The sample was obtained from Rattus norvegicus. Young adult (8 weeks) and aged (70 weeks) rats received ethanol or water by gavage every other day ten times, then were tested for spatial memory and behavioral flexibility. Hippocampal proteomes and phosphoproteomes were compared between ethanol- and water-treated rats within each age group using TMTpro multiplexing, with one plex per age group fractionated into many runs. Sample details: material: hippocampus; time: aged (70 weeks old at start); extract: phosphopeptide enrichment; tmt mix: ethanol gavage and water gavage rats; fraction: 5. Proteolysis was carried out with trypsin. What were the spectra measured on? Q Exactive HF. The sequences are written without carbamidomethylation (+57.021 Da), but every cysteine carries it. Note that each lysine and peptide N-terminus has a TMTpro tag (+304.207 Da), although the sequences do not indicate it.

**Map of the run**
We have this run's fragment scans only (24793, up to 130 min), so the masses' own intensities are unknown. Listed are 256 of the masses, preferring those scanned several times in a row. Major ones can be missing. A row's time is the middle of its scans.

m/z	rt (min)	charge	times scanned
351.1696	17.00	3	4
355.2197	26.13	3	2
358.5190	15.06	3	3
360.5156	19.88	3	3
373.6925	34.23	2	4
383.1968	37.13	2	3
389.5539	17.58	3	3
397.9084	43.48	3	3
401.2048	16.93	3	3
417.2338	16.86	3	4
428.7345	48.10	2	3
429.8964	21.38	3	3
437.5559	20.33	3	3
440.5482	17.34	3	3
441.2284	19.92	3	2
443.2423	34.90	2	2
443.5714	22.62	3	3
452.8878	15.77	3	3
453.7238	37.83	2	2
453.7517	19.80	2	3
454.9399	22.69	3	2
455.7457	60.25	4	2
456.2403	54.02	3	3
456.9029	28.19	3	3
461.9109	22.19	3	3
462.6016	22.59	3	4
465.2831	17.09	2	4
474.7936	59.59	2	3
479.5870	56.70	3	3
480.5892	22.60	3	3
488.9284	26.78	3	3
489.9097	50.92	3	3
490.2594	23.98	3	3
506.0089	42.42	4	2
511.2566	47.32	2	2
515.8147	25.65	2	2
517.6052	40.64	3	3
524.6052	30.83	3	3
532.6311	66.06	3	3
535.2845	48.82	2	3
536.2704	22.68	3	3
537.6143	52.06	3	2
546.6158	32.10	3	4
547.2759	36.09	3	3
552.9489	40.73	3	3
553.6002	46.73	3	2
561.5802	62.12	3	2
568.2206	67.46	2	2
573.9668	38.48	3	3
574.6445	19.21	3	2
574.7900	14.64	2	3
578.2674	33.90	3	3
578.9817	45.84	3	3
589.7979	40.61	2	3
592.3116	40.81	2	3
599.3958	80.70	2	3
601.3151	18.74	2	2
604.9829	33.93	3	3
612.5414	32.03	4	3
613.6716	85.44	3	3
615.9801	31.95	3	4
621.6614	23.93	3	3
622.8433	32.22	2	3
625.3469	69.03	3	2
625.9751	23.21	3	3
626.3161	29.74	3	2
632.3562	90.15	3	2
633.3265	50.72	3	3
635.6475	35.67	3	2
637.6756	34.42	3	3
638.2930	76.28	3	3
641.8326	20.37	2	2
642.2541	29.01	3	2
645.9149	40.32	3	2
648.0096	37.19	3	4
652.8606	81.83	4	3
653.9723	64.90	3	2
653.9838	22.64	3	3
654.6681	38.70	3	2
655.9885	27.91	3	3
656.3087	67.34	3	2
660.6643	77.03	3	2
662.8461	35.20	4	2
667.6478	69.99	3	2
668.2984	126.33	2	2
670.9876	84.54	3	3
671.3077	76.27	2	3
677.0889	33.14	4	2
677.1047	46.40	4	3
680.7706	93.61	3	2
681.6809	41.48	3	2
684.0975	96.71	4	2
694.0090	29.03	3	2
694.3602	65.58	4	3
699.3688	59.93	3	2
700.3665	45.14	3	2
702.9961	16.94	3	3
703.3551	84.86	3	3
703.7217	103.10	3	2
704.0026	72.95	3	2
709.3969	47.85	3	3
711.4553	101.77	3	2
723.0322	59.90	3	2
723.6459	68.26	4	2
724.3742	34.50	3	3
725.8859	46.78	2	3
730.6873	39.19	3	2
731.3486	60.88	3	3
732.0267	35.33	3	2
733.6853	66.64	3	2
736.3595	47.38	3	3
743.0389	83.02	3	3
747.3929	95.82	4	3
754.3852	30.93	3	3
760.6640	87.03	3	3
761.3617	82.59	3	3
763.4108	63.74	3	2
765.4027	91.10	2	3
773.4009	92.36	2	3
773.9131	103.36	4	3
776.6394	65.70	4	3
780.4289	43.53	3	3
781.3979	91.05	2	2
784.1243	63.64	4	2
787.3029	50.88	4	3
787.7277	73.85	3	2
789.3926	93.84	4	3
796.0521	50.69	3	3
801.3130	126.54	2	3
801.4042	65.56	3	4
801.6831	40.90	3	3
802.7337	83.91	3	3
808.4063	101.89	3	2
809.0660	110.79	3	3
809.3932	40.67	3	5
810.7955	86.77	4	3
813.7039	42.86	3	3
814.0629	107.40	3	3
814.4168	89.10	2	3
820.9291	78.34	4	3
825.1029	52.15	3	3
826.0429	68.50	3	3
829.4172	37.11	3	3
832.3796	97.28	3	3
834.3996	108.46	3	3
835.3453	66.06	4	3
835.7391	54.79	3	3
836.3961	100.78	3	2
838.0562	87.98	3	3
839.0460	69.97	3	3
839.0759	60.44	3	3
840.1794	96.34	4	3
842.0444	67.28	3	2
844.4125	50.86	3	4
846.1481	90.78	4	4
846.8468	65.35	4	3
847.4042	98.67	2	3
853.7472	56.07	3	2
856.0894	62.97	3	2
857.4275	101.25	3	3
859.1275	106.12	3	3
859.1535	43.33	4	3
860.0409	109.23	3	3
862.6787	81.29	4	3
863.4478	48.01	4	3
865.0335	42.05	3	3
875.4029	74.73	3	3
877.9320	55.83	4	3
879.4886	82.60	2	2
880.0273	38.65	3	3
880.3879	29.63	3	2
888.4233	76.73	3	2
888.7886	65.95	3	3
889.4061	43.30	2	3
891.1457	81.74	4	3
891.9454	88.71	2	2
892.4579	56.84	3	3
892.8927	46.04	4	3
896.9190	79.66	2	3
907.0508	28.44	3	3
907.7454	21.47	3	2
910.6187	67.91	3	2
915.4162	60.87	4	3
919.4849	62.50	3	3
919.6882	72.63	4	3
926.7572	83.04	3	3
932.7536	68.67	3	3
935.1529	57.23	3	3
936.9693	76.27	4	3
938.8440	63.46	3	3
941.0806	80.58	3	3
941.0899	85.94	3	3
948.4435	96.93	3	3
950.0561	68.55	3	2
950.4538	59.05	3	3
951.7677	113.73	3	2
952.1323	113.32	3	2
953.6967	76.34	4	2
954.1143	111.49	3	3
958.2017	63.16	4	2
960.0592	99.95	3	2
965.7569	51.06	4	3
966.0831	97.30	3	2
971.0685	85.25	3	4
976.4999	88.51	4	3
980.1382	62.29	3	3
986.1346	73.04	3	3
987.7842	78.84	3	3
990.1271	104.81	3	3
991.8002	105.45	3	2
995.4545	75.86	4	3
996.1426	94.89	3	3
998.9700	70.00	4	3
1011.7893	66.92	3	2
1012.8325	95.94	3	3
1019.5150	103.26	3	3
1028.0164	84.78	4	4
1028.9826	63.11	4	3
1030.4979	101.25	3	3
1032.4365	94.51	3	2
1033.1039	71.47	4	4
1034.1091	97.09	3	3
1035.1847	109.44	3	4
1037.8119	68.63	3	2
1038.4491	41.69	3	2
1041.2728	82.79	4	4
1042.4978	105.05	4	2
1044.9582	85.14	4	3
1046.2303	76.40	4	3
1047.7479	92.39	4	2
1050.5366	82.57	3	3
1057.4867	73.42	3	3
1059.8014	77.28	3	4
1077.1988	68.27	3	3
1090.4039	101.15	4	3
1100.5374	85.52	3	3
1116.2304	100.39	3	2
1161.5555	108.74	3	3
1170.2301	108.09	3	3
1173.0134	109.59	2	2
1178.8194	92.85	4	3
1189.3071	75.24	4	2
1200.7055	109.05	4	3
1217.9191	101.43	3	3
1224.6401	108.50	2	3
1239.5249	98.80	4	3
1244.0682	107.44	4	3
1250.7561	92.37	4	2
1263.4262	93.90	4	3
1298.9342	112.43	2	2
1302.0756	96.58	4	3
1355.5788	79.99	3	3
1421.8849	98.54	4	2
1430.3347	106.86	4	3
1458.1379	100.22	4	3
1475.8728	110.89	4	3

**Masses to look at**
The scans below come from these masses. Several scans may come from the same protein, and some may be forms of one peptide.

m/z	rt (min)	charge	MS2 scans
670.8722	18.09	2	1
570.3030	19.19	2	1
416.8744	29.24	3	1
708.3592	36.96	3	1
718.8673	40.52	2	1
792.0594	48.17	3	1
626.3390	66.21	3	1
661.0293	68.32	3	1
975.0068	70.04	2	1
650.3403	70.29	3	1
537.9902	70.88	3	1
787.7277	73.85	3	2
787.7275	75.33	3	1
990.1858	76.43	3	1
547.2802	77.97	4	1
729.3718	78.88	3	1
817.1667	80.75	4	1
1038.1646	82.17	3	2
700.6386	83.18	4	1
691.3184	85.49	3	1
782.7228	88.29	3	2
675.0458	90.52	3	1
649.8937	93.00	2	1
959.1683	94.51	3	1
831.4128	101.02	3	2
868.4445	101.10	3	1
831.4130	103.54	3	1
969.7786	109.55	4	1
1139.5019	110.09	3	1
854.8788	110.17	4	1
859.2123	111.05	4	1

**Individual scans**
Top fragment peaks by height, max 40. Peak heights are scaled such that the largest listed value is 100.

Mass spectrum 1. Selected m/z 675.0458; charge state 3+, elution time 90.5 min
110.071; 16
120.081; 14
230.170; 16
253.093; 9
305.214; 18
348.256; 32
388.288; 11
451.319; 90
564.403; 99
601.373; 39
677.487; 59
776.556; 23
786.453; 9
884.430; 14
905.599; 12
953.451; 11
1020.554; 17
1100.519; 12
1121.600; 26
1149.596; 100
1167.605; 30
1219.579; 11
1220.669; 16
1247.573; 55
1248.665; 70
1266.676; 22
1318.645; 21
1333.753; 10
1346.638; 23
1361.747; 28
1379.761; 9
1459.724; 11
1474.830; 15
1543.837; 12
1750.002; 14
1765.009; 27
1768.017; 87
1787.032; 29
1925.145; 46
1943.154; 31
Ranked matches:
1. RAS[+79.9663]GQSFEVILK (99%)
Protein: Stathmin-3 (Stmn3, Q9JHU6)
Fragment matches: 120.08 is F immonium, 305.21 is tag ion, 451.32 is y1, 564.40 is y2, 601.37 is b3-H3PO4, 677.49 is y3, 776.56 is y4, 786.45 is b5-H3PO4, 884.43 is b5, 905.60 is y5, 953.45 is b6-H2O, 1020.55 is b7-H3PO4, 1100.52 is b7-H2O, 1149.60 is b8-H3PO4, 1219.58 is a8, 1247.57 is b8, 1248.67 is b9-H3PO4, 1318.65 is a9, 1346.64 is b9, 1361.75 is b10-H3PO4, 1459.72 is b10, 1474.83 is b11-H3PO4

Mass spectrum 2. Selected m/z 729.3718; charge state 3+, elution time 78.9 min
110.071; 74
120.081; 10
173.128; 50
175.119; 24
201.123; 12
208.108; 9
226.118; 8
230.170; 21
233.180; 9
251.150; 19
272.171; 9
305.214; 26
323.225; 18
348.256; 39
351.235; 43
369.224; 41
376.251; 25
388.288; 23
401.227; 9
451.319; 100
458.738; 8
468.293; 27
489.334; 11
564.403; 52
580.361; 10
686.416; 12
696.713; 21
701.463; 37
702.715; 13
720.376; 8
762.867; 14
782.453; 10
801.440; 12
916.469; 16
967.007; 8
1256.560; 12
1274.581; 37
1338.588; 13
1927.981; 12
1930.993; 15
Ranked matches:
1. ALS[+79.9663]QDDQDDIHLK (99%)
Protein: RAS protein-specific guanine nucleotide-releasing factor 2 (AABR07007642.1, A0ABK0LMJ3)
Fragment matches: 110.07 is H immonium, 251.15 is internal IH, 305.21 is tag ion, 348.26 is a1, 351.24 is y3++, 376.25 is b1, 451.32 is y1, 489.33 is b2, 564.40 is y2, 686.42 is b4-H3PO4, 696.71 is precursor-H3PO4+++, 701.46 is y3, 762.87 is b11-H3PO4++, 801.44 is b5-H3PO4, 916.47 is b6-H3PO4, 1274.58 is b9-H3PO4

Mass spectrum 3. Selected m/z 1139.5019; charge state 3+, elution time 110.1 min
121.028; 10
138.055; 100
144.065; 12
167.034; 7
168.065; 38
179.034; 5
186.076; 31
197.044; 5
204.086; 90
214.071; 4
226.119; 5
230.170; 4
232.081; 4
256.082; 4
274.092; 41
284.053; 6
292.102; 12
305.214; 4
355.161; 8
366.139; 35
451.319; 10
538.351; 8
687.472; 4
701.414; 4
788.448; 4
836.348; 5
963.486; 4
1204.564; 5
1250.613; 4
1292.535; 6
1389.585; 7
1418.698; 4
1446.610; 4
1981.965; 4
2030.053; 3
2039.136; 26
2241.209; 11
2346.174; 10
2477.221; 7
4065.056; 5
Ranked matches:
1. GAINMGDAFS[+79.9663]PAPAGTQGPPPMMGMNMNNR (60%)
2. another sequence or form (40%)
Protein: Paraspeckle component 1 (Pspc1, Q4KLH4), if the peptide is right
Fragment matches: 305.21 is tag ion, 836.35 is y7, 963.49 is b7, 1250.61 is b10-H3PO4, 1292.54 is y11, 1389.59 is y12, 1418.70 is b12-H3PO4, 1446.61 is y13

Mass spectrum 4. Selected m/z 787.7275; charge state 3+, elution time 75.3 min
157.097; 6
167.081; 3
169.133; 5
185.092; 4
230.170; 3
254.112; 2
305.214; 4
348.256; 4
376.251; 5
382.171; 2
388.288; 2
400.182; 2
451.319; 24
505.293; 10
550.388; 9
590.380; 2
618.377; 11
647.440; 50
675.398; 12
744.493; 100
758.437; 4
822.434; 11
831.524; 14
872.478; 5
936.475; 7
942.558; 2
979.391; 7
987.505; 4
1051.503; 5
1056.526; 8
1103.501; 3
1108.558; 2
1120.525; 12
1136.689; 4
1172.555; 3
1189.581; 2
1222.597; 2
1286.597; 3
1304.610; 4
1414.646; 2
Ranked matches:
1. AELGM[+15.9949]NDS[+79.9663]PSQSPPVK (95%)
Protein: Propionate--CoA ligase (Acss2, A0A8I6GJ11)
Fragment matches: 157.10 is internal PS-CO, 167.08 is internal PS-H2O, 185.09 is internal PS, 305.21 is tag ion, 348.26 is a1, 376.25 is b1, 400.18 is internal PSQS, 451.32 is y1, 505.29 is b2, 550.39 is y2, 590.38 is a3, 618.38 is b3, 647.44 is y3, 675.40 is b4, 744.49 is y4, 758.44 is b5-CH4SO, 822.43 is b5, 831.52 is y5, 872.48 is b6-CH4SO, 936.48 is b6, 942.56 is y6-NH3, 987.51 is b7-CH4SO, 1051.50 is b7, 1120.53 is b8-H3PO4, 1304.61 is b10-H3PO4

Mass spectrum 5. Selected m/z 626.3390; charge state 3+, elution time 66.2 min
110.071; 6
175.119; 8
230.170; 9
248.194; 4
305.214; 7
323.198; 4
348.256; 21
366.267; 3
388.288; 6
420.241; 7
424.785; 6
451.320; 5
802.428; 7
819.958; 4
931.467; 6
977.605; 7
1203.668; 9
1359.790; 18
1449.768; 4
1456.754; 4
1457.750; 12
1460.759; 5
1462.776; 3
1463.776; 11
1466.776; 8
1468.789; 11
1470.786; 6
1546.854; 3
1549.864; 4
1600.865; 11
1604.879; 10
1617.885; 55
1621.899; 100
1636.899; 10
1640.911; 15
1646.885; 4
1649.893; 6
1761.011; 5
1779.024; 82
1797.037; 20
Ranked matches:
1. DAS[+79.9663]LEELQKR (90%)
Protein: Stathmin-3 (Stmn3, Q9JHU6)
Fragment matches: 175.12 is y1, 305.21 is tag ion, 420.24 is b1, 424.79 is y4++, 802.43 is b5-H3PO4, 931.47 is b6-H3PO4, 977.61 is y5, 1359.79 is y9-H3PO4

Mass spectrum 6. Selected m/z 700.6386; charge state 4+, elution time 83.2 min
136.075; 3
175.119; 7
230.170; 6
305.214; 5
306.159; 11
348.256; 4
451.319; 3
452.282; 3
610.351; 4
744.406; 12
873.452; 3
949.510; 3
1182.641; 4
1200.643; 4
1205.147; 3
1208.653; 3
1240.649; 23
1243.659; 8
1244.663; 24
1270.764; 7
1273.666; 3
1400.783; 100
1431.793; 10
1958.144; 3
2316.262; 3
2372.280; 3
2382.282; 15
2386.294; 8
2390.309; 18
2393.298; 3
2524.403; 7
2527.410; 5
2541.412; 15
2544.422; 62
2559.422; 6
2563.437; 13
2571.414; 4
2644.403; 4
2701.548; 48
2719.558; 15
Ranked matches:
1. AAYLKDGS[+79.9663]KEPIVEMR (90%)
Protein: Neural cell adhesion molecule 2 (Ncam2, A0ABK0LEM6)
Fragment matches: 136.08 is Y immonium, 175.12 is y1, 305.21 is tag ion, 306.16 is y2, 348.26 is a1, 610.35 is b3, 744.41 is y6, 873.45 is y7, 1270.76 is b6, 1431.79 is y10-H3PO4, 1958.14 is b10-H3PO4

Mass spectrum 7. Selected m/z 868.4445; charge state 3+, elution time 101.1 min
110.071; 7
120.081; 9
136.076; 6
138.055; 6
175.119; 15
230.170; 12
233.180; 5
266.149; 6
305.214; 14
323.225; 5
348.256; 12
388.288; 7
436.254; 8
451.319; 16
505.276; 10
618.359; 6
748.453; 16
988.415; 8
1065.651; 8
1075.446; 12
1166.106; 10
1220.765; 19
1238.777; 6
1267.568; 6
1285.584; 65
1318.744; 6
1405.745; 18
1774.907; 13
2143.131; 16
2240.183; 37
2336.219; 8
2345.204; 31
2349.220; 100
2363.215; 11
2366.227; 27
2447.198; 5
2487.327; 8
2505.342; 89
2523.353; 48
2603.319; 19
Ranked matches:
1. MS[+79.9663]LLGKPLSYTSSQSCR (99%)
Protein: Potassium voltage-gated channel subfamily Q member 5 (Kcnq5, F1LY25)
Fragment matches: 136.08 is Y immonium, 175.12 is y1, 305.21 is tag ion, 436.25 is b1, 505.28 is b2-H3PO4, 618.36 is b3-H3PO4, 988.42 is y8, 1075.45 is y9, 1220.77 is b6-H3PO4, 1267.57 is y11-H2O, 1285.58 is y11, 1318.74 is b6, 1774.91 is y13, 2603.32 is precursor

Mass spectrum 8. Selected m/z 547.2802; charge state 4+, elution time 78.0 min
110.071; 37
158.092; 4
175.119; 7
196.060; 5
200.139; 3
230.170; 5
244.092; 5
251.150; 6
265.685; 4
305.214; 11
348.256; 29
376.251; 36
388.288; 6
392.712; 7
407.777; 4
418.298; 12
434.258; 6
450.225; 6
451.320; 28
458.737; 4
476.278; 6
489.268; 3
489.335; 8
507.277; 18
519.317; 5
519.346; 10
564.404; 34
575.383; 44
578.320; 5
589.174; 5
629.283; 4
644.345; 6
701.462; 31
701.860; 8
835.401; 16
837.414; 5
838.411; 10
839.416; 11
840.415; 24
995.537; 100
The same neutral mass as scan 2, in a different charge state. Recurring here: scan 2's b1, b2, y1, y2 and y3.
Ranked matches:
1. ALS[+79.9663]QDDQDDIHLK (99%)
Protein: RAS protein-specific guanine nucleotide-releasing factor 2 (AABR07007642.1, A0ABK0LMJ3)
Fragment matches: 110.07 is H immonium, 305.21 is tag ion, 348.26 is a1, 376.25 is b1, 407.78 is y4++, 451.32 is y1, 489.34 is b2, 564.40 is y2, 578.32 is y7-NH3++, 644.35 is y8++, 701.46 is y3, 701.86 is y9++

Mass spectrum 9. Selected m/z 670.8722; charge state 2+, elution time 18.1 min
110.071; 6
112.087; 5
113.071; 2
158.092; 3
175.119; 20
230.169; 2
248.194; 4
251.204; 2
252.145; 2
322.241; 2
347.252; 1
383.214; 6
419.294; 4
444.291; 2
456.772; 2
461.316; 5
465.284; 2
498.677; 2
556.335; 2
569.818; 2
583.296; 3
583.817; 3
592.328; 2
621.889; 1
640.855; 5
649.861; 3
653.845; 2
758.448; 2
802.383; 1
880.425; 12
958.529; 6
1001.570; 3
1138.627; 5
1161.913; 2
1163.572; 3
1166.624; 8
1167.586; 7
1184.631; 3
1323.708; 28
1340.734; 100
Ranked matches:
1. RPAEAEAHR (95%)
Protein: Flotillin-2 (Flot2, Q9Z2S9)
Fragment matches: 110.07 is H immonium, 112.09 is R-NH3 immonium, 158.09 is y1-NH3, 175.12 is y1, 383.21 is y3, 461.32 is b1, 583.30 is y5, 583.82 is b8++, 758.45 is b4, 880.43 is y8, 958.53 is b6, 1138.63 is a8, 1166.62 is b8, 1340.73 is precursor

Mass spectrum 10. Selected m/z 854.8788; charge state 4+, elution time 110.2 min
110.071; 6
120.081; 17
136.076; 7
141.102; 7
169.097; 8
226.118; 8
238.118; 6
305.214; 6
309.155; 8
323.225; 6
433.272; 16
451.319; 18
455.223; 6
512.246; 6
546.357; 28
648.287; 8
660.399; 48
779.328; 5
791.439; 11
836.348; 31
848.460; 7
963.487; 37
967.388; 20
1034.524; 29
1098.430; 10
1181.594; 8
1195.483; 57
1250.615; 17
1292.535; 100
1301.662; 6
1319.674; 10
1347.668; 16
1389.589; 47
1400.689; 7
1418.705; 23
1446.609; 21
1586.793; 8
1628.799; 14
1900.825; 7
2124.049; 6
Ranked matches:
1. GAINMGDAFS[+79.9663]PAPAGTQGPPPMMGMNMNNR (99%)
Protein: Paraspeckle component 1 (Pspc1, Q4KLH4)
Fragment matches: 120.08 is F immonium, 141.10 is internal PA-CO, 169.10 is internal PA, 226.12 is internal PAG, 305.21 is tag ion, 433.27 is b2, 455.22 is internal PAGTQ, 512.25 is internal PAGTQG, 546.36 is b3, 648.29 is y5, 660.40 is b4, 779.33 is y6, 791.44 is b5, 836.35 is y7, 848.46 is b6, 963.49 is b7, 967.39 is y8, 1034.52 is b8, 1098.43 is y9, 1181.59 is b9, 1195.48 is y10, 1250.62 is b10-H3PO4, 1292.54 is y11, 1347.67 is b11-H3PO4, 1389.59 is y12, 1418.71 is b12-H3PO4, 1446.61 is y13, 1586.79 is b14-H3PO4, 1900.83 is y18, 2124.05 is b20-H3PO4

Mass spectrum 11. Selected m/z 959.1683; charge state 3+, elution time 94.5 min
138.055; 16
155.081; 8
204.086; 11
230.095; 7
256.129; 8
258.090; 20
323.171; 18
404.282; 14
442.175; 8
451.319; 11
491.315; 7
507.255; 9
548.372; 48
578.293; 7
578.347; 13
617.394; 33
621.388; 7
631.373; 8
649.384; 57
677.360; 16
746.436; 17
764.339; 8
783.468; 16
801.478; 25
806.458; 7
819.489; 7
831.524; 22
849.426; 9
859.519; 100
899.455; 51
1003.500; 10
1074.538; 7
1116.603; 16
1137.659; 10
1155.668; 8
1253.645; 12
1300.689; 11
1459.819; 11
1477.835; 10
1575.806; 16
Ranked matches:
1. VSSAPIPCPSPGPAPSAVPSS[+79.9663]PK (98%)
Protein: BAG family molecular chaperone regulator 3 (Bag3, Q156J1)
Fragment matches: 155.08 is internal PG, 230.10 is internal PC-CO, 256.13 is internal SAP, 258.09 is internal PC, 323.17 is internal PGPA, 404.28 is b1, 442.18 is internal PCPS, 451.32 is y1, 491.32 is b2, 507.26 is internal PSPGPA, 548.37 is y2, 578.35 is b3, 617.39 is y3-H3PO4, 621.39 is a4, 631.37 is b4-H2O, 649.38 is b4, 746.44 is b5, 801.48 is y5-H3PO4, 831.52 is a6, 859.52 is b6, 899.46 is y5, 1116.60 is b8, 1155.67 is y9-H3PO4, 1253.65 is y9, 1300.69 is b10, 1477.84 is y13-H3PO4, 1575.81 is y13

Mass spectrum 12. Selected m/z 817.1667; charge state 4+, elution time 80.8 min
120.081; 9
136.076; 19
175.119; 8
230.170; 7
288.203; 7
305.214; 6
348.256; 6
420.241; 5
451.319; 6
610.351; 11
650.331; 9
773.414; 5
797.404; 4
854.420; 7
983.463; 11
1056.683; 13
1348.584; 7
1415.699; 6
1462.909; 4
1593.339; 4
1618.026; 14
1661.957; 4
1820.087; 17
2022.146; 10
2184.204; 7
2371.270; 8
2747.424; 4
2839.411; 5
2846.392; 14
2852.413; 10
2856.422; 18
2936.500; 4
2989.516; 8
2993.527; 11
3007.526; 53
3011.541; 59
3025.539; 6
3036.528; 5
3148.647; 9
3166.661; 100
Ranked matches:
1. DETFGEYSDSDEKPLKGS[+79.9663]LR (98%)
Protein: Neural cell adhesion molecule L1-like protein (Chl1, A0A8I6A9A6)
Fragment matches: 120.08 is F immonium, 136.08 is Y immonium, 175.12 is y1, 288.20 is y2, 305.21 is tag ion, 420.24 is b1, 650.33 is b3, 797.40 is b4, 854.42 is b5, 983.46 is b6, 1056.68 is y7-H3PO4, 1348.58 is b9, 1618.03 is y9-H3PO4, 1820.09 is y11-H3PO4, 2022.15 is y13-H3PO4, 2371.27 is y16-H3PO4, 2846.39 is y19, 2993.53 is b19-H3PO4

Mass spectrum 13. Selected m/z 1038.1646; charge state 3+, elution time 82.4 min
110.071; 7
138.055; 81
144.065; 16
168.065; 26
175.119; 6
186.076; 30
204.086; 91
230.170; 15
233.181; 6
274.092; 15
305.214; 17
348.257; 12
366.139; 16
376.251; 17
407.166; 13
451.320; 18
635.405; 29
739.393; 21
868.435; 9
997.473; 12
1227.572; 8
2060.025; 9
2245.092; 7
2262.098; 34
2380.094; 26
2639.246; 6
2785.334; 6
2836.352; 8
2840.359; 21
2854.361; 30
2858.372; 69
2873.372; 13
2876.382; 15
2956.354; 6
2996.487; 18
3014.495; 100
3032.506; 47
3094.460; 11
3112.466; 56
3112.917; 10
Ranked matches:
1. AFTDEETETQAGEASWPRS[+79.9663]PSK (75%)
2. AFTDEETETQAGEAS[+79.9663]WPRSPSK (10%)
3. another sequence or form (15%)
Protein: DM1 locus, WD repeat containing (Dmwd, F1M3D2)
Fragment matches for the leading candidate: 305.21 is tag ion, 348.26 is a1, 376.25 is b1, 451.32 is y1, 635.41 is y3, 739.39 is b4, 868.44 is b5, 997.47 is b6, 1227.57 is b8, 2380.09 is b19-H3PO4, 2639.25 is y21-H3PO4, 3112.47 is precursor

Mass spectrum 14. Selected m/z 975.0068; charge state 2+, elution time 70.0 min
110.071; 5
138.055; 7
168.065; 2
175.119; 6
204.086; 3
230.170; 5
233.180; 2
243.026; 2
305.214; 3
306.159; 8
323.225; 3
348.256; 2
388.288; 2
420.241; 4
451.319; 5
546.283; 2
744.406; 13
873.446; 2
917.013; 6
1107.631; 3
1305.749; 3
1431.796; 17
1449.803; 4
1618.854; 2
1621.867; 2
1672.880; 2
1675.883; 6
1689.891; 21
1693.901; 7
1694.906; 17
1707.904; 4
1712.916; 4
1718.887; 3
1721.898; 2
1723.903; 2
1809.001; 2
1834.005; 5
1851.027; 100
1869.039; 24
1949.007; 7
Compared with scan 6, this peptide measures about 850.53 Da lighter. The peaks in common include that scan's y1, y2, y6 and y7. Moved by the same mass: scan 6's b6 to 420.24 (b1 here).
Ranked matches:
1. DGS[+79.9663]KEPIVEMR (99%)
Protein: Neural cell adhesion molecule 2 (Ncam2, A0ABK0LEM6)
Fragment matches: 175.12 is y1, 305.21 is tag ion, 306.16 is y2, 420.24 is b1, 546.28 is b3-H3PO4, 744.41 is y6, 873.45 is y7, 1107.63 is b5-H3PO4, 1305.75 is y8, 1431.80 is y10-H3PO4, 1949.01 is precursor

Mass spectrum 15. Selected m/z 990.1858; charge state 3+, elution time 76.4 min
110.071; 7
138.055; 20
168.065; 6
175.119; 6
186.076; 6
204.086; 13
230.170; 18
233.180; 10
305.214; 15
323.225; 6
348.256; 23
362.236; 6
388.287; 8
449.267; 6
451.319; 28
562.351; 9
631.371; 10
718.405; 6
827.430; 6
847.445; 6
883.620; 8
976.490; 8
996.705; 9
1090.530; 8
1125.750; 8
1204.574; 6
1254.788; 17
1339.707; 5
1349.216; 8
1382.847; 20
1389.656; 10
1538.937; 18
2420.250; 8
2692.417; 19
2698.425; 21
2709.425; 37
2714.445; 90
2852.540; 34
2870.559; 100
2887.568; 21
Ranked matches:
1. GSLS[+79.9663]SEENNQGVQEELKK (60%)
2. GSLSS[+79.9663]EENNQGVQEELKK (35%)
Protein: Rab effector MyRIP (Myrip, Q7TNY7)
Fragment matches for the leading candidate: 305.21 is tag ion, 362.24 is b1, 449.27 is b2, 451.32 is y1, 562.35 is b3, 631.37 is b4-H3PO4, 718.41 is b5-H3PO4, 847.45 is b6-H3PO4, 883.62 is y2, 976.49 is b7-H3PO4, 996.71 is y3, 1090.53 is b8-H3PO4, 1125.75 is y4, 1204.57 is b9-H3PO4, 1254.79 is y5, 1382.85 is y6, 1389.66 is b11-H3PO4, 1538.94 is y8, 2420.25 is b17-H3PO4

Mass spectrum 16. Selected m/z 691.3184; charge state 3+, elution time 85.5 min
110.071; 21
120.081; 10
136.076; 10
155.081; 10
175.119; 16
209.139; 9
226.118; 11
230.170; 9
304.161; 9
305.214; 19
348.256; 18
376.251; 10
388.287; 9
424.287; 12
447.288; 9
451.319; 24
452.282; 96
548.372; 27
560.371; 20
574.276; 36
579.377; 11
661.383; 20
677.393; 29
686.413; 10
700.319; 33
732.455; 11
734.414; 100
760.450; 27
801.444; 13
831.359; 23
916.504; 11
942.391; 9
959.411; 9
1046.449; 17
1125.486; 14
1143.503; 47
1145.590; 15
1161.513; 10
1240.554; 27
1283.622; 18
Ranked matches:
1. FPQGPPSQMGS[+79.9663]PMGNR (99%)
Protein: Paraspeckle component 1 (Pspc1, Q4KLH4)
Fragment matches: 120.08 is F immonium, 155.08 is internal GP, 175.12 is y1, 226.12 is internal PQ, 305.21 is tag ion, 424.29 is a1, 452.28 is b1, 574.28 is y5, 677.39 is b3, 700.32 is y7-H3PO4, 734.41 is b4, 831.36 is y8-H3PO4, 959.41 is y9-H3PO4, 1046.45 is y10-H3PO4, 1143.50 is y11-H3PO4, 1240.55 is y12-H3PO4

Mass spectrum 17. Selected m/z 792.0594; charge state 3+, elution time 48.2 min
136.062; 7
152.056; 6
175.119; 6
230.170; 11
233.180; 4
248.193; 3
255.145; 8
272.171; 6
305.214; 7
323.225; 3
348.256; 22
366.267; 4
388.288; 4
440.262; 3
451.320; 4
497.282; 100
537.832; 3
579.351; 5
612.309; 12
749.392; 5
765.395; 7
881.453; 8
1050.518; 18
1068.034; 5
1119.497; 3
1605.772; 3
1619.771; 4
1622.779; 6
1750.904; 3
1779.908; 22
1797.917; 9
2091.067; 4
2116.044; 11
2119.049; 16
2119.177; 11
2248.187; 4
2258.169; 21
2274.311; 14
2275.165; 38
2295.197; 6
Ranked matches:
1. GGSGGNS[+79.9663]SNDKLN[+0.9840]GPAPR (80%)
2. another sequence or form (20%)
Protein: DM1 locus, WD repeat containing (Dmwd, F1M3D2), if the peptide is right
Fragment matches: 175.12 is y1, 255.15 is y2-NH3, 272.17 is y2, 305.21 is tag ion, 440.26 is y4, 497.28 is y5, 579.35 is y8++, 612.31 is y6, 1119.50 is b10-H3PO4, 1622.78 is y12-H2O, 1779.91 is b13-H3PO4

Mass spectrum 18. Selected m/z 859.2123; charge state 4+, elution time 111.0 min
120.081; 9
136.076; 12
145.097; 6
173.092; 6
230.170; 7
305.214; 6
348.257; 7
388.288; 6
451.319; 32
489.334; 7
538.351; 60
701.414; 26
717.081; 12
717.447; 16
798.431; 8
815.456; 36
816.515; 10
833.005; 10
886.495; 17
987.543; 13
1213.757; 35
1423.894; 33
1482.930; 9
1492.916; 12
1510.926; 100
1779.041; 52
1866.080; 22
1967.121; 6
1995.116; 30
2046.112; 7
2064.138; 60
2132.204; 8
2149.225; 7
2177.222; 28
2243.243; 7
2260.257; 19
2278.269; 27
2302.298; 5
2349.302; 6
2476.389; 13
Ranked matches:
1. ALLDVLQRPLSPGNSES[+79.9663]LTATANYSK (55%)
2. ALLDVLQRPLSPGNSESLT[+79.9663]ATANYSK (40%)
Protein: Kalirin (Kalrn, P97924)
Fragment matches for the leading candidate: 136.08 is Y immonium, 145.10 is internal TA-CO, 173.09 is internal TA, 305.21 is tag ion, 348.26 is a1, 451.32 is y1, 489.33 is b2, 538.35 is y2, 701.41 is y3, 717.45 is b4, 798.43 is y4-NH3, 815.46 is y4, 816.52 is b5, 833.01 is b13++, 886.50 is y5, 987.54 is y6, 1213.76 is b8, 1423.89 is b10, 1482.93 is a11, 1492.92 is b11-H2O, 1510.93 is b11, 1779.04 is b14, 1866.08 is b15, 1967.12 is a16, 1995.12 is b16, 2064.14 is b17-H3PO4, 2177.22 is b18-H3PO4, 2278.27 is b19-H3PO4, 2349.30 is b20-H3PO4

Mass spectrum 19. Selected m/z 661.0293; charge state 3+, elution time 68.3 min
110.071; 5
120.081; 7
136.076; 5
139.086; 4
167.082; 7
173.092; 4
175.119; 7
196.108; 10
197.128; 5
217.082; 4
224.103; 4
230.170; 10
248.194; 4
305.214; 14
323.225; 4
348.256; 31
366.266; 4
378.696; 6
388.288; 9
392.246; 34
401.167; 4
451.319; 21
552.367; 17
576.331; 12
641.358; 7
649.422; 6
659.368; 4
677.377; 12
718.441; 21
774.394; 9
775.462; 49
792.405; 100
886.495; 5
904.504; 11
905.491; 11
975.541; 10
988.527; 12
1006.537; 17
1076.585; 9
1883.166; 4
Ranked matches:
1. SPSTDITAEGS[-18.0106]PTK (90%)
Protein: Potassium voltage-gated channel subfamily Q member 5 (Kcnq5, F1LY25)
Fragment matches: 139.09 is internal S[-18.0106]P-CO, 167.08 is internal S[-18.0106]P, 173.09 is internal TA, 217.08 is internal TD, 224.10 is internal GS[-18.0106]P, 305.21 is tag ion, 392.25 is b1, 401.17 is internal PSTD, 451.32 is y1, 552.37 is y2, 576.33 is b3, 649.42 is y3, 659.37 is b4-H2O, 677.38 is b4, 718.44 is y4, 774.39 is b5-H2O, 775.46 is y5, 792.41 is b5, 886.50 is y6-H2O, 904.50 is y6, 905.49 is b6, 975.54 is y7, 988.53 is b7-H2O, 1006.54 is b7, 1076.59 is y8

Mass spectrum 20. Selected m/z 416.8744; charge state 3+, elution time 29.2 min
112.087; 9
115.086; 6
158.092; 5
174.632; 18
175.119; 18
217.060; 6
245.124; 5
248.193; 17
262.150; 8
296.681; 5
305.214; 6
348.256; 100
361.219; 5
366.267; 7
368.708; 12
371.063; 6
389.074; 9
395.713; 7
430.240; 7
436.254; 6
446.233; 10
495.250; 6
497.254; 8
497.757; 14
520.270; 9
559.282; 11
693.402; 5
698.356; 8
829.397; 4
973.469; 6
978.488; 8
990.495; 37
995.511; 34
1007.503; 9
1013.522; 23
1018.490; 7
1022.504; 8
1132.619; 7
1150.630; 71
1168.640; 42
Ranked matches:
1. MRES[+79.9663]VSR (90%)
Protein: RAF proto-oncogene serine/threonine-protein kinase (Raf1, P11345)
Fragment matches: 112.09 is R-NH3 immonium, 158.09 is y1-NH3, 175.12 is y1, 245.12 is y2-NH3, 262.15 is y2, 296.68 is b2++, 305.21 is tag ion, 361.22 is y3, 395.71 is b4-H3PO4++, 430.24 is y4-H3PO4, 436.25 is b1, 559.28 is y5-H3PO4, 693.40 is a3

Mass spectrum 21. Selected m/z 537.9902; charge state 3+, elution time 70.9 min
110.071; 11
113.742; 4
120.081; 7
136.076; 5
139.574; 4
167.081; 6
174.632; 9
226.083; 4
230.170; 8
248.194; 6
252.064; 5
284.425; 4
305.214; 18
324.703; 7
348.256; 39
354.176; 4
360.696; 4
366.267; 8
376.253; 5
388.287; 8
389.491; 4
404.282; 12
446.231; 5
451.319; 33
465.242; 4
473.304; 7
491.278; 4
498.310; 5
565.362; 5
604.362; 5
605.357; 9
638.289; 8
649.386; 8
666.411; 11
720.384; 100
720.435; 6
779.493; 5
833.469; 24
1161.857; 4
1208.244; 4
Ranked matches:
1. VSNDIIQSK (99%)
Protein: Neural cell adhesion molecule 2 (Ncam2, A0ABK0LEM6)
Fragment matches: 305.21 is tag ion, 324.70 is y3-H2O++, 404.28 is b1, 451.32 is y1, 473.30 is b2-H2O, 605.36 is b3, 649.39 is y3-NH3, 666.41 is y3, 720.38 is b4, 779.49 is y4, 833.47 is b5

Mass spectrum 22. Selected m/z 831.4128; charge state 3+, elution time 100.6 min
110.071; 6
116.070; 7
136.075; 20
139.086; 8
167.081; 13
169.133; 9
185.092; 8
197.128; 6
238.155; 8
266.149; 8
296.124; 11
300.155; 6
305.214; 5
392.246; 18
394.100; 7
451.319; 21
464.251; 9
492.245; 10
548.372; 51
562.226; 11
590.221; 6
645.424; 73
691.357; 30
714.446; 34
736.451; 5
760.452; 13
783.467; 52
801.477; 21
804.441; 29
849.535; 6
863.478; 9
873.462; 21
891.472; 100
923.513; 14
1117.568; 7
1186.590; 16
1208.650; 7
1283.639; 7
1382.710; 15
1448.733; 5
Ranked matches:
1. SPSDLSPES[+79.9663]PVLSS[+79.9663]PPK (95%)
Protein: Stathmin-3 (Stmn3, Q9JHU6)
Fragment matches: 167.08 is internal PS-H2O, 169.13 is internal PV-CO, 185.09 is internal PS, 197.13 is internal PV, 305.21 is tag ion, 392.25 is b1, 394.10 is internal PES[+79.9663], 451.32 is y1, 548.37 is y2, 590.22 is internal PES[+79.9663]PV, 645.42 is y3, 691.36 is b4, 714.45 is y4-H3PO4, 801.48 is y5-H3PO4, 804.44 is b5, 863.48 is a6, 873.46 is b6-H2O, 891.47 is b6, 1117.57 is b8, 1186.59 is b9-H3PO4, 1208.65 is y8, 1283.64 is b10-H3PO4, 1382.71 is b11-H3PO4

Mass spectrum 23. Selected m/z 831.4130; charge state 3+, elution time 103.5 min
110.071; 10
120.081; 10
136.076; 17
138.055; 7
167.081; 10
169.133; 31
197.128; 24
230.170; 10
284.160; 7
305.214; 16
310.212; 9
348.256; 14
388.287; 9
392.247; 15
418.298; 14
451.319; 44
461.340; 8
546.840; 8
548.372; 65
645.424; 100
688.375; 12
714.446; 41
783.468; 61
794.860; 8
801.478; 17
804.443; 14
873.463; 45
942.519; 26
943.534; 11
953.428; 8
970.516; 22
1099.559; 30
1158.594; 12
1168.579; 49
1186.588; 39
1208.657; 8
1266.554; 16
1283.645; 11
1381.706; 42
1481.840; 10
The same precursor as scan 22, but 3 min later. A modification may sit on another residue here, which would move the fragments between the two sites. Recurring here: scan 22's b1, b5, y1, y2, y3 and y8.
Ranked matches:
1. SPSDLS[+79.9663]PESPVLSS[+79.9663]PPK (95%)
Protein: Stathmin-3 (Stmn3, Q9JHU6)
Fragment matches: 169.13 is internal PV-CO, 197.13 is internal PV, 284.16 is internal SPV, 305.21 is tag ion, 310.21 is internal PVL, 392.25 is b1, 451.32 is y1, 548.37 is y2, 645.42 is y3, 714.45 is y4-H3PO4, 801.48 is y5-H3PO4, 804.44 is b5, 873.46 is b6-H3PO4, 953.43 is b6-H2O, 970.52 is b7-H3PO4, 1099.56 is b8-H3PO4, 1186.59 is b9-H3PO4, 1208.66 is y8, 1266.55 is b9-H2O, 1283.65 is b10-H3PO4

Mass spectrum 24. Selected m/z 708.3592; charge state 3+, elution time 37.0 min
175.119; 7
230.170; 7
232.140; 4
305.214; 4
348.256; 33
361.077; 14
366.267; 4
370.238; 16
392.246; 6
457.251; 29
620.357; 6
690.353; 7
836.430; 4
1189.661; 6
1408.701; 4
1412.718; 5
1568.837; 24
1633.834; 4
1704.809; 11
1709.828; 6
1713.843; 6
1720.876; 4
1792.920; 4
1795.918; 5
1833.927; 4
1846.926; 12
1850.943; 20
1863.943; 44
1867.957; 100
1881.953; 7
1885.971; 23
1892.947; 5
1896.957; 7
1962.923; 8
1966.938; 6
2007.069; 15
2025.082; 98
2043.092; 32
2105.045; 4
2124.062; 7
Ranked matches:
1. SVESEGSSKS[+79.9663]PQGR (75%)
2. SVESEGS[+79.9663]SKSPQGR (5%)
3. SVESEGSS[+79.9663]KSPQGR (5%)
Protein: Similar to chromosome 13 open reading frame 7 (Predicted) (Obi1, A6HUB2)
Fragment matches for the leading candidate: 175.12 is y1, 232.14 is y2, 305.21 is tag ion, 392.25 is b1, 457.25 is y4, 620.36 is b3, 836.43 is b5, 1189.66 is y9-H3PO4, 1568.84 is b10-H3PO4, 1633.83 is y13-H3PO4

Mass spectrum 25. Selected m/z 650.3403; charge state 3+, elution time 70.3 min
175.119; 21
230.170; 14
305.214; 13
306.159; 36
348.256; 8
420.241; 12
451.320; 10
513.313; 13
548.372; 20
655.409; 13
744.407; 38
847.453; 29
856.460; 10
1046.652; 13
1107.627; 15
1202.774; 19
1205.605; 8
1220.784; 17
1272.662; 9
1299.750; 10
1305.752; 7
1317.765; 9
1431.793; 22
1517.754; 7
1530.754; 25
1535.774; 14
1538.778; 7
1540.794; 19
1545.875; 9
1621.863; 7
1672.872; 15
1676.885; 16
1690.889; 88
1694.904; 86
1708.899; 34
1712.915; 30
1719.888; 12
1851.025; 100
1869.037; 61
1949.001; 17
Same neutral mass as scan 14, at another charge and at about the same time. The peaks in common include scan 14's b1, y1, y2, y6 and y8.
Ranked matches:
1. DGS[+79.9663]KEPIVEMR (99%)
Protein: Neural cell adhesion molecule 2 (Ncam2, A0ABK0LEM6)
Fragment matches: 175.12 is y1, 305.21 is tag ion, 306.16 is y2, 420.24 is b1, 744.41 is y6, 1107.63 is b5-H3PO4, 1205.61 is b5, 1305.75 is y8, 1317.77 is b7-H3PO4, 1431.79 is y10-H3PO4, 1545.88 is b9-H3PO4, 1949.00 is precursor

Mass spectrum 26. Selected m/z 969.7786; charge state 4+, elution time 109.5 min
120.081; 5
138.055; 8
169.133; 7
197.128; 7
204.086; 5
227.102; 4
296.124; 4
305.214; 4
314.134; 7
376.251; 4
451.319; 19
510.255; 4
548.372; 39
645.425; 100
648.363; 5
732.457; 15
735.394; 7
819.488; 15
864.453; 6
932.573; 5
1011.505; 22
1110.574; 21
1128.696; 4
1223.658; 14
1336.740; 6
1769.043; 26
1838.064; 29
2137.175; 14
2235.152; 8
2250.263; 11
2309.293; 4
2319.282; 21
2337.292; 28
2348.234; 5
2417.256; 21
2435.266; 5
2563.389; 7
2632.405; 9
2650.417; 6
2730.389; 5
Compared with scan 23, this peptide measures about 1383.87 Da heavier. Shared peaks include that scan's y1, y2 and y3.
Ranked matches:
1. ASGQSFEVILKS[+79.9663]PSDLSPESPVLSSPPK (85%)
2. ASGQSFEVILKSPS[+79.9663]DLSPESPVLSSPPK (15%)
Protein: Stathmin-3 (Stmn3, Q9JHU6)
Fragment matches for the leading candidate: 120.08 is F immonium, 169.13 is internal PV-CO, 197.13 is internal PV, 227.10 is internal PE, 296.12 is internal SPE-H2O, 305.21 is tag ion, 314.13 is internal SPE, 376.25 is b1, 451.32 is y1, 510.26 is internal PESPV, 548.37 is y2, 645.43 is y3, 648.36 is b4, 732.46 is y4, 735.39 is b5, 819.49 is y5, 864.45 is b6-H2O, 932.57 is y6, 1011.51 is b7, 1110.57 is b8, 1128.70 is y8, 1223.66 is b9, 1336.74 is b10, 1769.04 is b11, 1838.06 is b12-H3PO4, 2137.18 is b15-H3PO4, 2235.15 is b15, 2250.26 is b16-H3PO4, 2337.29 is b17-H3PO4, 2348.23 is b16, 2417.26 is b17-H2O, 2435.27 is b17, 2563.39 is b19-H3PO4, 2650.42 is b20-H3PO4, 2730.39 is b20-H2O

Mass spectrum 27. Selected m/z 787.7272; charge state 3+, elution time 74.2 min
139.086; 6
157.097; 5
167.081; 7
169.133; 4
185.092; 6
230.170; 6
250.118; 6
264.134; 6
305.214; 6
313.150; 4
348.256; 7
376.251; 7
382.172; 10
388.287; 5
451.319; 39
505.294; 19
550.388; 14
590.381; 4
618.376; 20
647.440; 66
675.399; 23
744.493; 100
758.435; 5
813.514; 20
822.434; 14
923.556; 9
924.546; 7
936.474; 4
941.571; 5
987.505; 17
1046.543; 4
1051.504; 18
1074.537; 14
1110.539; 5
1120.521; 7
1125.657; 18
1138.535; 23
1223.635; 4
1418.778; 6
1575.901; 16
Same precursor as scan 4. A modification may sit on another residue here, which would move the fragments between the two sites. The peaks in common include scan 4's b4, b5, b6, b7, y1, y2, y3 and y4.
Ranked matches:
1. AELGM[+15.9949]NDSPSQS[+79.9663]PPVK (98%)
Protein: Propionate--CoA ligase (Acss2, A0A8I6GJ11)
Fragment matches: 157.10 is internal SP-CO, 167.08 is internal SP-H2O, 185.09 is internal SP, 305.21 is tag ion, 313.15 is internal PSQ, 348.26 is a1, 376.25 is b1, 451.32 is y1, 505.29 is b2, 550.39 is y2, 590.38 is a3, 618.38 is b3, 647.44 is y3, 675.40 is b4, 744.49 is y4, 758.44 is b5-CH4SO, 813.51 is y5-H3PO4, 822.43 is b5, 936.47 is b6, 941.57 is y6-H3PO4, 987.51 is b7-CH4SO, 1051.50 is b7, 1074.54 is b8-CH4SO, 1110.54 is a8, 1120.52 is b8-H2O, 1125.66 is y8-H3PO4, 1138.54 is b8, 1223.64 is y8

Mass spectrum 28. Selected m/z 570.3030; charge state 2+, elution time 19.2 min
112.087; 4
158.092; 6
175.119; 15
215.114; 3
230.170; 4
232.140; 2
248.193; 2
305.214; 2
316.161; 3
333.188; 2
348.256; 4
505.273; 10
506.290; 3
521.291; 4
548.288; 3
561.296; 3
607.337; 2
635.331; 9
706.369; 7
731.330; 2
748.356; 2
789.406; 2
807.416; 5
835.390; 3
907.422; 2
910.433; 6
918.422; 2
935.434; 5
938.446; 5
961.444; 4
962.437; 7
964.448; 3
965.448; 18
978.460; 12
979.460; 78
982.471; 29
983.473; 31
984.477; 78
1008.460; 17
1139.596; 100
Ranked matches:
1. SNEATTGR (99%)
Protein: Limbic system-associated membrane protein (Lsamp, Q62813)
Fragment matches: 112.09 is R-NH3 immonium, 158.09 is y1-NH3, 175.12 is y1, 215.11 is y2-NH3, 232.14 is y2, 305.21 is tag ion, 316.16 is y3-NH3, 333.19 is y3, 505.27 is y5, 506.29 is b2, 561.30 is precursor-H2O++, 607.34 is a3, 635.33 is b3, 706.37 is b4, 731.33 is y7-NH3, 748.36 is y7, 789.41 is b5-H2O, 807.42 is b5, 1139.60 is precursor

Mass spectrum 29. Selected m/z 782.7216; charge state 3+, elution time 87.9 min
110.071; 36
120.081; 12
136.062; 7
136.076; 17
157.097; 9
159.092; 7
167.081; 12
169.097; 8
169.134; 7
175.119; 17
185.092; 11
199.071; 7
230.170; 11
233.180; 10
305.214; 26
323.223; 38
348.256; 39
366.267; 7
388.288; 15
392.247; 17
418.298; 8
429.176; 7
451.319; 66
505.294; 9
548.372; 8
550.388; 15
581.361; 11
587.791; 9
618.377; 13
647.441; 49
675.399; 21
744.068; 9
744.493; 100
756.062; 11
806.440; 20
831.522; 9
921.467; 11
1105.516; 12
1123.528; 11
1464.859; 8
Compared with scan 27, the neutral mass is about 15.02 Da lighter. The peaks in common include scan 27's b2, b3, b4, y1, y2, y3 and y4. Shifted by that mass: scan 27's b6 to 921.47.
Ranked matches:
1. AELGMN[+0.9840]DS[+79.9663]PSQSPPVK (90%)
Protein: Propionate--CoA ligase (Acss2, A0A8I6GJ11)
Fragment matches: 157.10 is internal PS-CO, 167.08 is internal PS-H2O, 185.09 is internal PS, 305.21 is tag ion, 348.26 is a1, 451.32 is y1, 505.29 is b2, 550.39 is y2, 618.38 is b3, 647.44 is y3, 675.40 is b4, 744.49 is y4, 806.44 is b5, 831.52 is y5, 921.47 is b6, 1105.52 is b8-H3PO4

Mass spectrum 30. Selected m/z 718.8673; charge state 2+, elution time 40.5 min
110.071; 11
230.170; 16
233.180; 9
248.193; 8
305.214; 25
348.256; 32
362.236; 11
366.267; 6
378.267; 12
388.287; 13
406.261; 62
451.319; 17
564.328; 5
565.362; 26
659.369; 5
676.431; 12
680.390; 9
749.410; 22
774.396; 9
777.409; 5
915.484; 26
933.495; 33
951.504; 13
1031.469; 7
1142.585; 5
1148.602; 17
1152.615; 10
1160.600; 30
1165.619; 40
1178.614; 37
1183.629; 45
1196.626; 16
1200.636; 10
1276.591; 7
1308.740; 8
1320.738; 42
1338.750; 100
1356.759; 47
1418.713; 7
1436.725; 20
Ranked matches:
1. TPSS[+79.9663]DNK (95%)
Protein: Kalirin (Kalrn, P97924)
Fragment matches: 305.21 is tag ion, 378.27 is a1, 406.26 is b1, 451.32 is y1, 565.36 is y2, 659.37 is b4-H3PO4, 680.39 is y3, 749.41 is y4-H3PO4, 774.40 is b5-H3PO4, 933.50 is y6-H3PO4, 1031.47 is y6, 1436.73 is precursor

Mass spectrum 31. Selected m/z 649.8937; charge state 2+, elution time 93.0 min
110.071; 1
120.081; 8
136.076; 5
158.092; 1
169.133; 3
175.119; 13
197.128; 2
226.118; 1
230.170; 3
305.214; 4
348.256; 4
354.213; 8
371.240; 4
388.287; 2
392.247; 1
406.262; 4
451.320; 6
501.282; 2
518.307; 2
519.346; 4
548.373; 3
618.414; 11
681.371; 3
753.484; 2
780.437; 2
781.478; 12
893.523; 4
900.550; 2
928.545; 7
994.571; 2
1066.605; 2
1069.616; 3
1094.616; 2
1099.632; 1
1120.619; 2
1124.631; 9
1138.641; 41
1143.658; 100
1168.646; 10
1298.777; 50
Ranked matches:
1. TIVVLT[+79.9663]LR (90%)
Protein: Frizzled-9 (Fzd9, Q8K4C8)
Fragment matches: 158.09 is y1-NH3, 175.12 is y1, 305.21 is tag ion, 371.24 is y3-H3PO4, 406.26 is b1, 519.35 is b2, 618.41 is b3, 681.37 is y5, 780.44 is y6, 893.52 is y7, 1298.78 is precursor

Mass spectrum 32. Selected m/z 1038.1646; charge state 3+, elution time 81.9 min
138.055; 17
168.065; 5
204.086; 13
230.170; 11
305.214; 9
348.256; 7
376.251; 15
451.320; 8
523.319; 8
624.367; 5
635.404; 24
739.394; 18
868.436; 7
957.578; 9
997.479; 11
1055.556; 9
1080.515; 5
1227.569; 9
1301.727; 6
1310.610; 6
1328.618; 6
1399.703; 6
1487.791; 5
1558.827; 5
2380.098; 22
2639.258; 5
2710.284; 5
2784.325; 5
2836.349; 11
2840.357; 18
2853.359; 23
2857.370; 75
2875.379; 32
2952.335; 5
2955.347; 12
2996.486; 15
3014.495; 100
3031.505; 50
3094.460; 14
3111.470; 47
Ranked matches:
1. AFTDEETETQAGEASWPRS[+79.9663]PSK (99%)
Protein: DM1 locus, WD repeat containing (Dmwd, F1M3D2)
Fragment matches: 305.21 is tag ion, 348.26 is a1, 376.25 is b1, 451.32 is y1, 523.32 is b2, 624.37 is b3, 635.40 is y3, 739.39 is b4, 868.44 is b5, 957.58 is y6-H3PO4, 997.48 is b6, 1055.56 is y6, 1080.52 is b7-H2O, 1227.57 is b8, 1301.73 is y9-H3PO4, 1310.61 is b9-H2O, 1328.62 is b9, 1399.70 is y9, 1487.79 is y11-H3PO4, 1558.83 is y12-H3PO4, 2380.10 is b19-H3PO4, 2639.26 is y21-H3PO4

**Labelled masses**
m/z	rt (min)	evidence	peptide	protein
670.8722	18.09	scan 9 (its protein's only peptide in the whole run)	RPAEAEAHR	Flot2 (rests on one peptide)
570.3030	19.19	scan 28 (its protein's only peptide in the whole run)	SNEATTGR	Lsamp (rests on one peptide)
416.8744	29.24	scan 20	MRES[+79.9663]VSR	Raf1
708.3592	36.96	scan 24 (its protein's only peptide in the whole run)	SVESEGSSKS[+79.9663]PQGR (site uncertain)	Obi1 (rests on one peptide)
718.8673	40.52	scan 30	TPSS[+79.9663]DNK	Kalrn
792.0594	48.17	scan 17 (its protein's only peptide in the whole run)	GGSGGNS[+79.9663]SNDKLN[+0.9840]GPAPR (uncertain)	Dmwd, if the peptide is right (rests on one peptide)
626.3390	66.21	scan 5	DAS[+79.9663]LEELQKR	Stmn3
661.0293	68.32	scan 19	SPSTDITAEGS[-18.0106]PTK	Kcnq5
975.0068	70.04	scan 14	DGS[+79.9663]KEPIVEMR	Ncam2
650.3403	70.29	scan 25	DGS[+79.9663]KEPIVEMR	Ncam2
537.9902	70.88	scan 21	VSNDIIQSK	Ncam2
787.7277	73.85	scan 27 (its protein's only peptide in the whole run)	AELGM[+15.9949]NDSPSQS[+79.9663]PPVK	Acss2 (rests on one peptide)
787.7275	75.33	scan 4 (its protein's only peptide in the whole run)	AELGM[+15.9949]NDS[+79.9663]PSQSPPVK	Acss2 (rests on one peptide)
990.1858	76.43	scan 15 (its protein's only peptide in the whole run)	GSLS[+79.9663]SEENNQGVQEELKK (site uncertain)	Myrip (rests on one peptide)
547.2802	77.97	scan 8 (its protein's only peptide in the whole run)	ALS[+79.9663]QDDQDDIHLK	RAS protein-specific guanine nucleotide-releasing factor 2 (A0ABK0LMJ3) (rests on one peptide)
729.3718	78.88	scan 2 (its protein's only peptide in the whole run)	ALS[+79.9663]QDDQDDIHLK	RAS protein-specific guanine nucleotide-releasing factor 2 (A0ABK0LMJ3) (rests on one peptide)
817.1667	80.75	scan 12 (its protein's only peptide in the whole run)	DETFGEYSDSDEKPLKGS[+79.9663]LR	Chl1 (rests on one peptide)
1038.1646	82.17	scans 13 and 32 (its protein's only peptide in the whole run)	AFTDEETETQAGEASWPRS[+79.9663]PSK	Dmwd (rests on one peptide)
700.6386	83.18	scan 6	AAYLKDGS[+79.9663]KEPIVEMR	Ncam2
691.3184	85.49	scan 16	FPQGPPSQMGS[+79.9663]PMGNR	Pspc1
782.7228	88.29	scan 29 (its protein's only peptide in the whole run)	AELGMN[+0.9840]DS[+79.9663]PSQSPPVK	Acss2 (rests on one peptide)
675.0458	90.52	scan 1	RAS[+79.9663]GQSFEVILK	Stmn3
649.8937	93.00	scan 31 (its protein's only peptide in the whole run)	TIVVLT[+79.9663]LR	Fzd9 (rests on one peptide)
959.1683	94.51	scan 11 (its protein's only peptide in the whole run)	VSSAPIPCPSPGPAPSAVPSS[+79.9663]PK	Bag3 (rests on one peptide)
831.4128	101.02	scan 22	SPSDLSPES[+79.9663]PVLSS[+79.9663]PPK	Stmn3
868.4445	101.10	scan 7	MS[+79.9663]LLGKPLSYTSSQSCR	Kcnq5
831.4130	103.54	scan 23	SPSDLS[+79.9663]PESPVLSS[+79.9663]PPK	Stmn3
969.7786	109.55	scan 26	ASGQSFEVILKS[+79.9663]PSDLSPESPVLSSPPK (site uncertain)	Stmn3
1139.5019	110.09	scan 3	GAINMGDAFS[+79.9663]PAPAGTQGPPPMMGMNMNNR (uncertain)	Pspc1, if the peptide is right
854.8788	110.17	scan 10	GAINMGDAFS[+79.9663]PAPAGTQGPPPMMGMNMNNR	Pspc1
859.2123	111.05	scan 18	ALLDVLQRPLSPGNSES[+79.9663]LTATANYSK (site uncertain)	Kalrn

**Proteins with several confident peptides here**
- Scans 1, 5, 22, 23 and 26: 4 peptides of Stathmin-3 (Stmn3, Q9JHU6). These scans cover residues 48-76 and 79-88 of its 180 residues.
- Scans 6, 14, 21 and 25: 3 peptides of Neural cell adhesion molecule 2 (Ncam2, A0ABK0LEM6). These scans cover residues 758-773 and 823-831 of its 837 residues.
- Scans 7 and 19: 2 peptides of Potassium voltage-gated channel subfamily Q member 5 (Kcnq5, F1LY25). These scans cover residues 86-102 and 465-478 of its 951 residues.
- Scans 10 and 16: 2 peptides of Paraspeckle component 1 (Pspc1, Q4KLH4). These scans cover residues 399-428 and 466-481 of its 522 residues. Scan 3 may belong here too.
- Scans 18 and 30: 2 peptides of Kalirin (Kalrn, P97924). These scans cover residues 459-484 and 1524-1530 of its 2959 residues.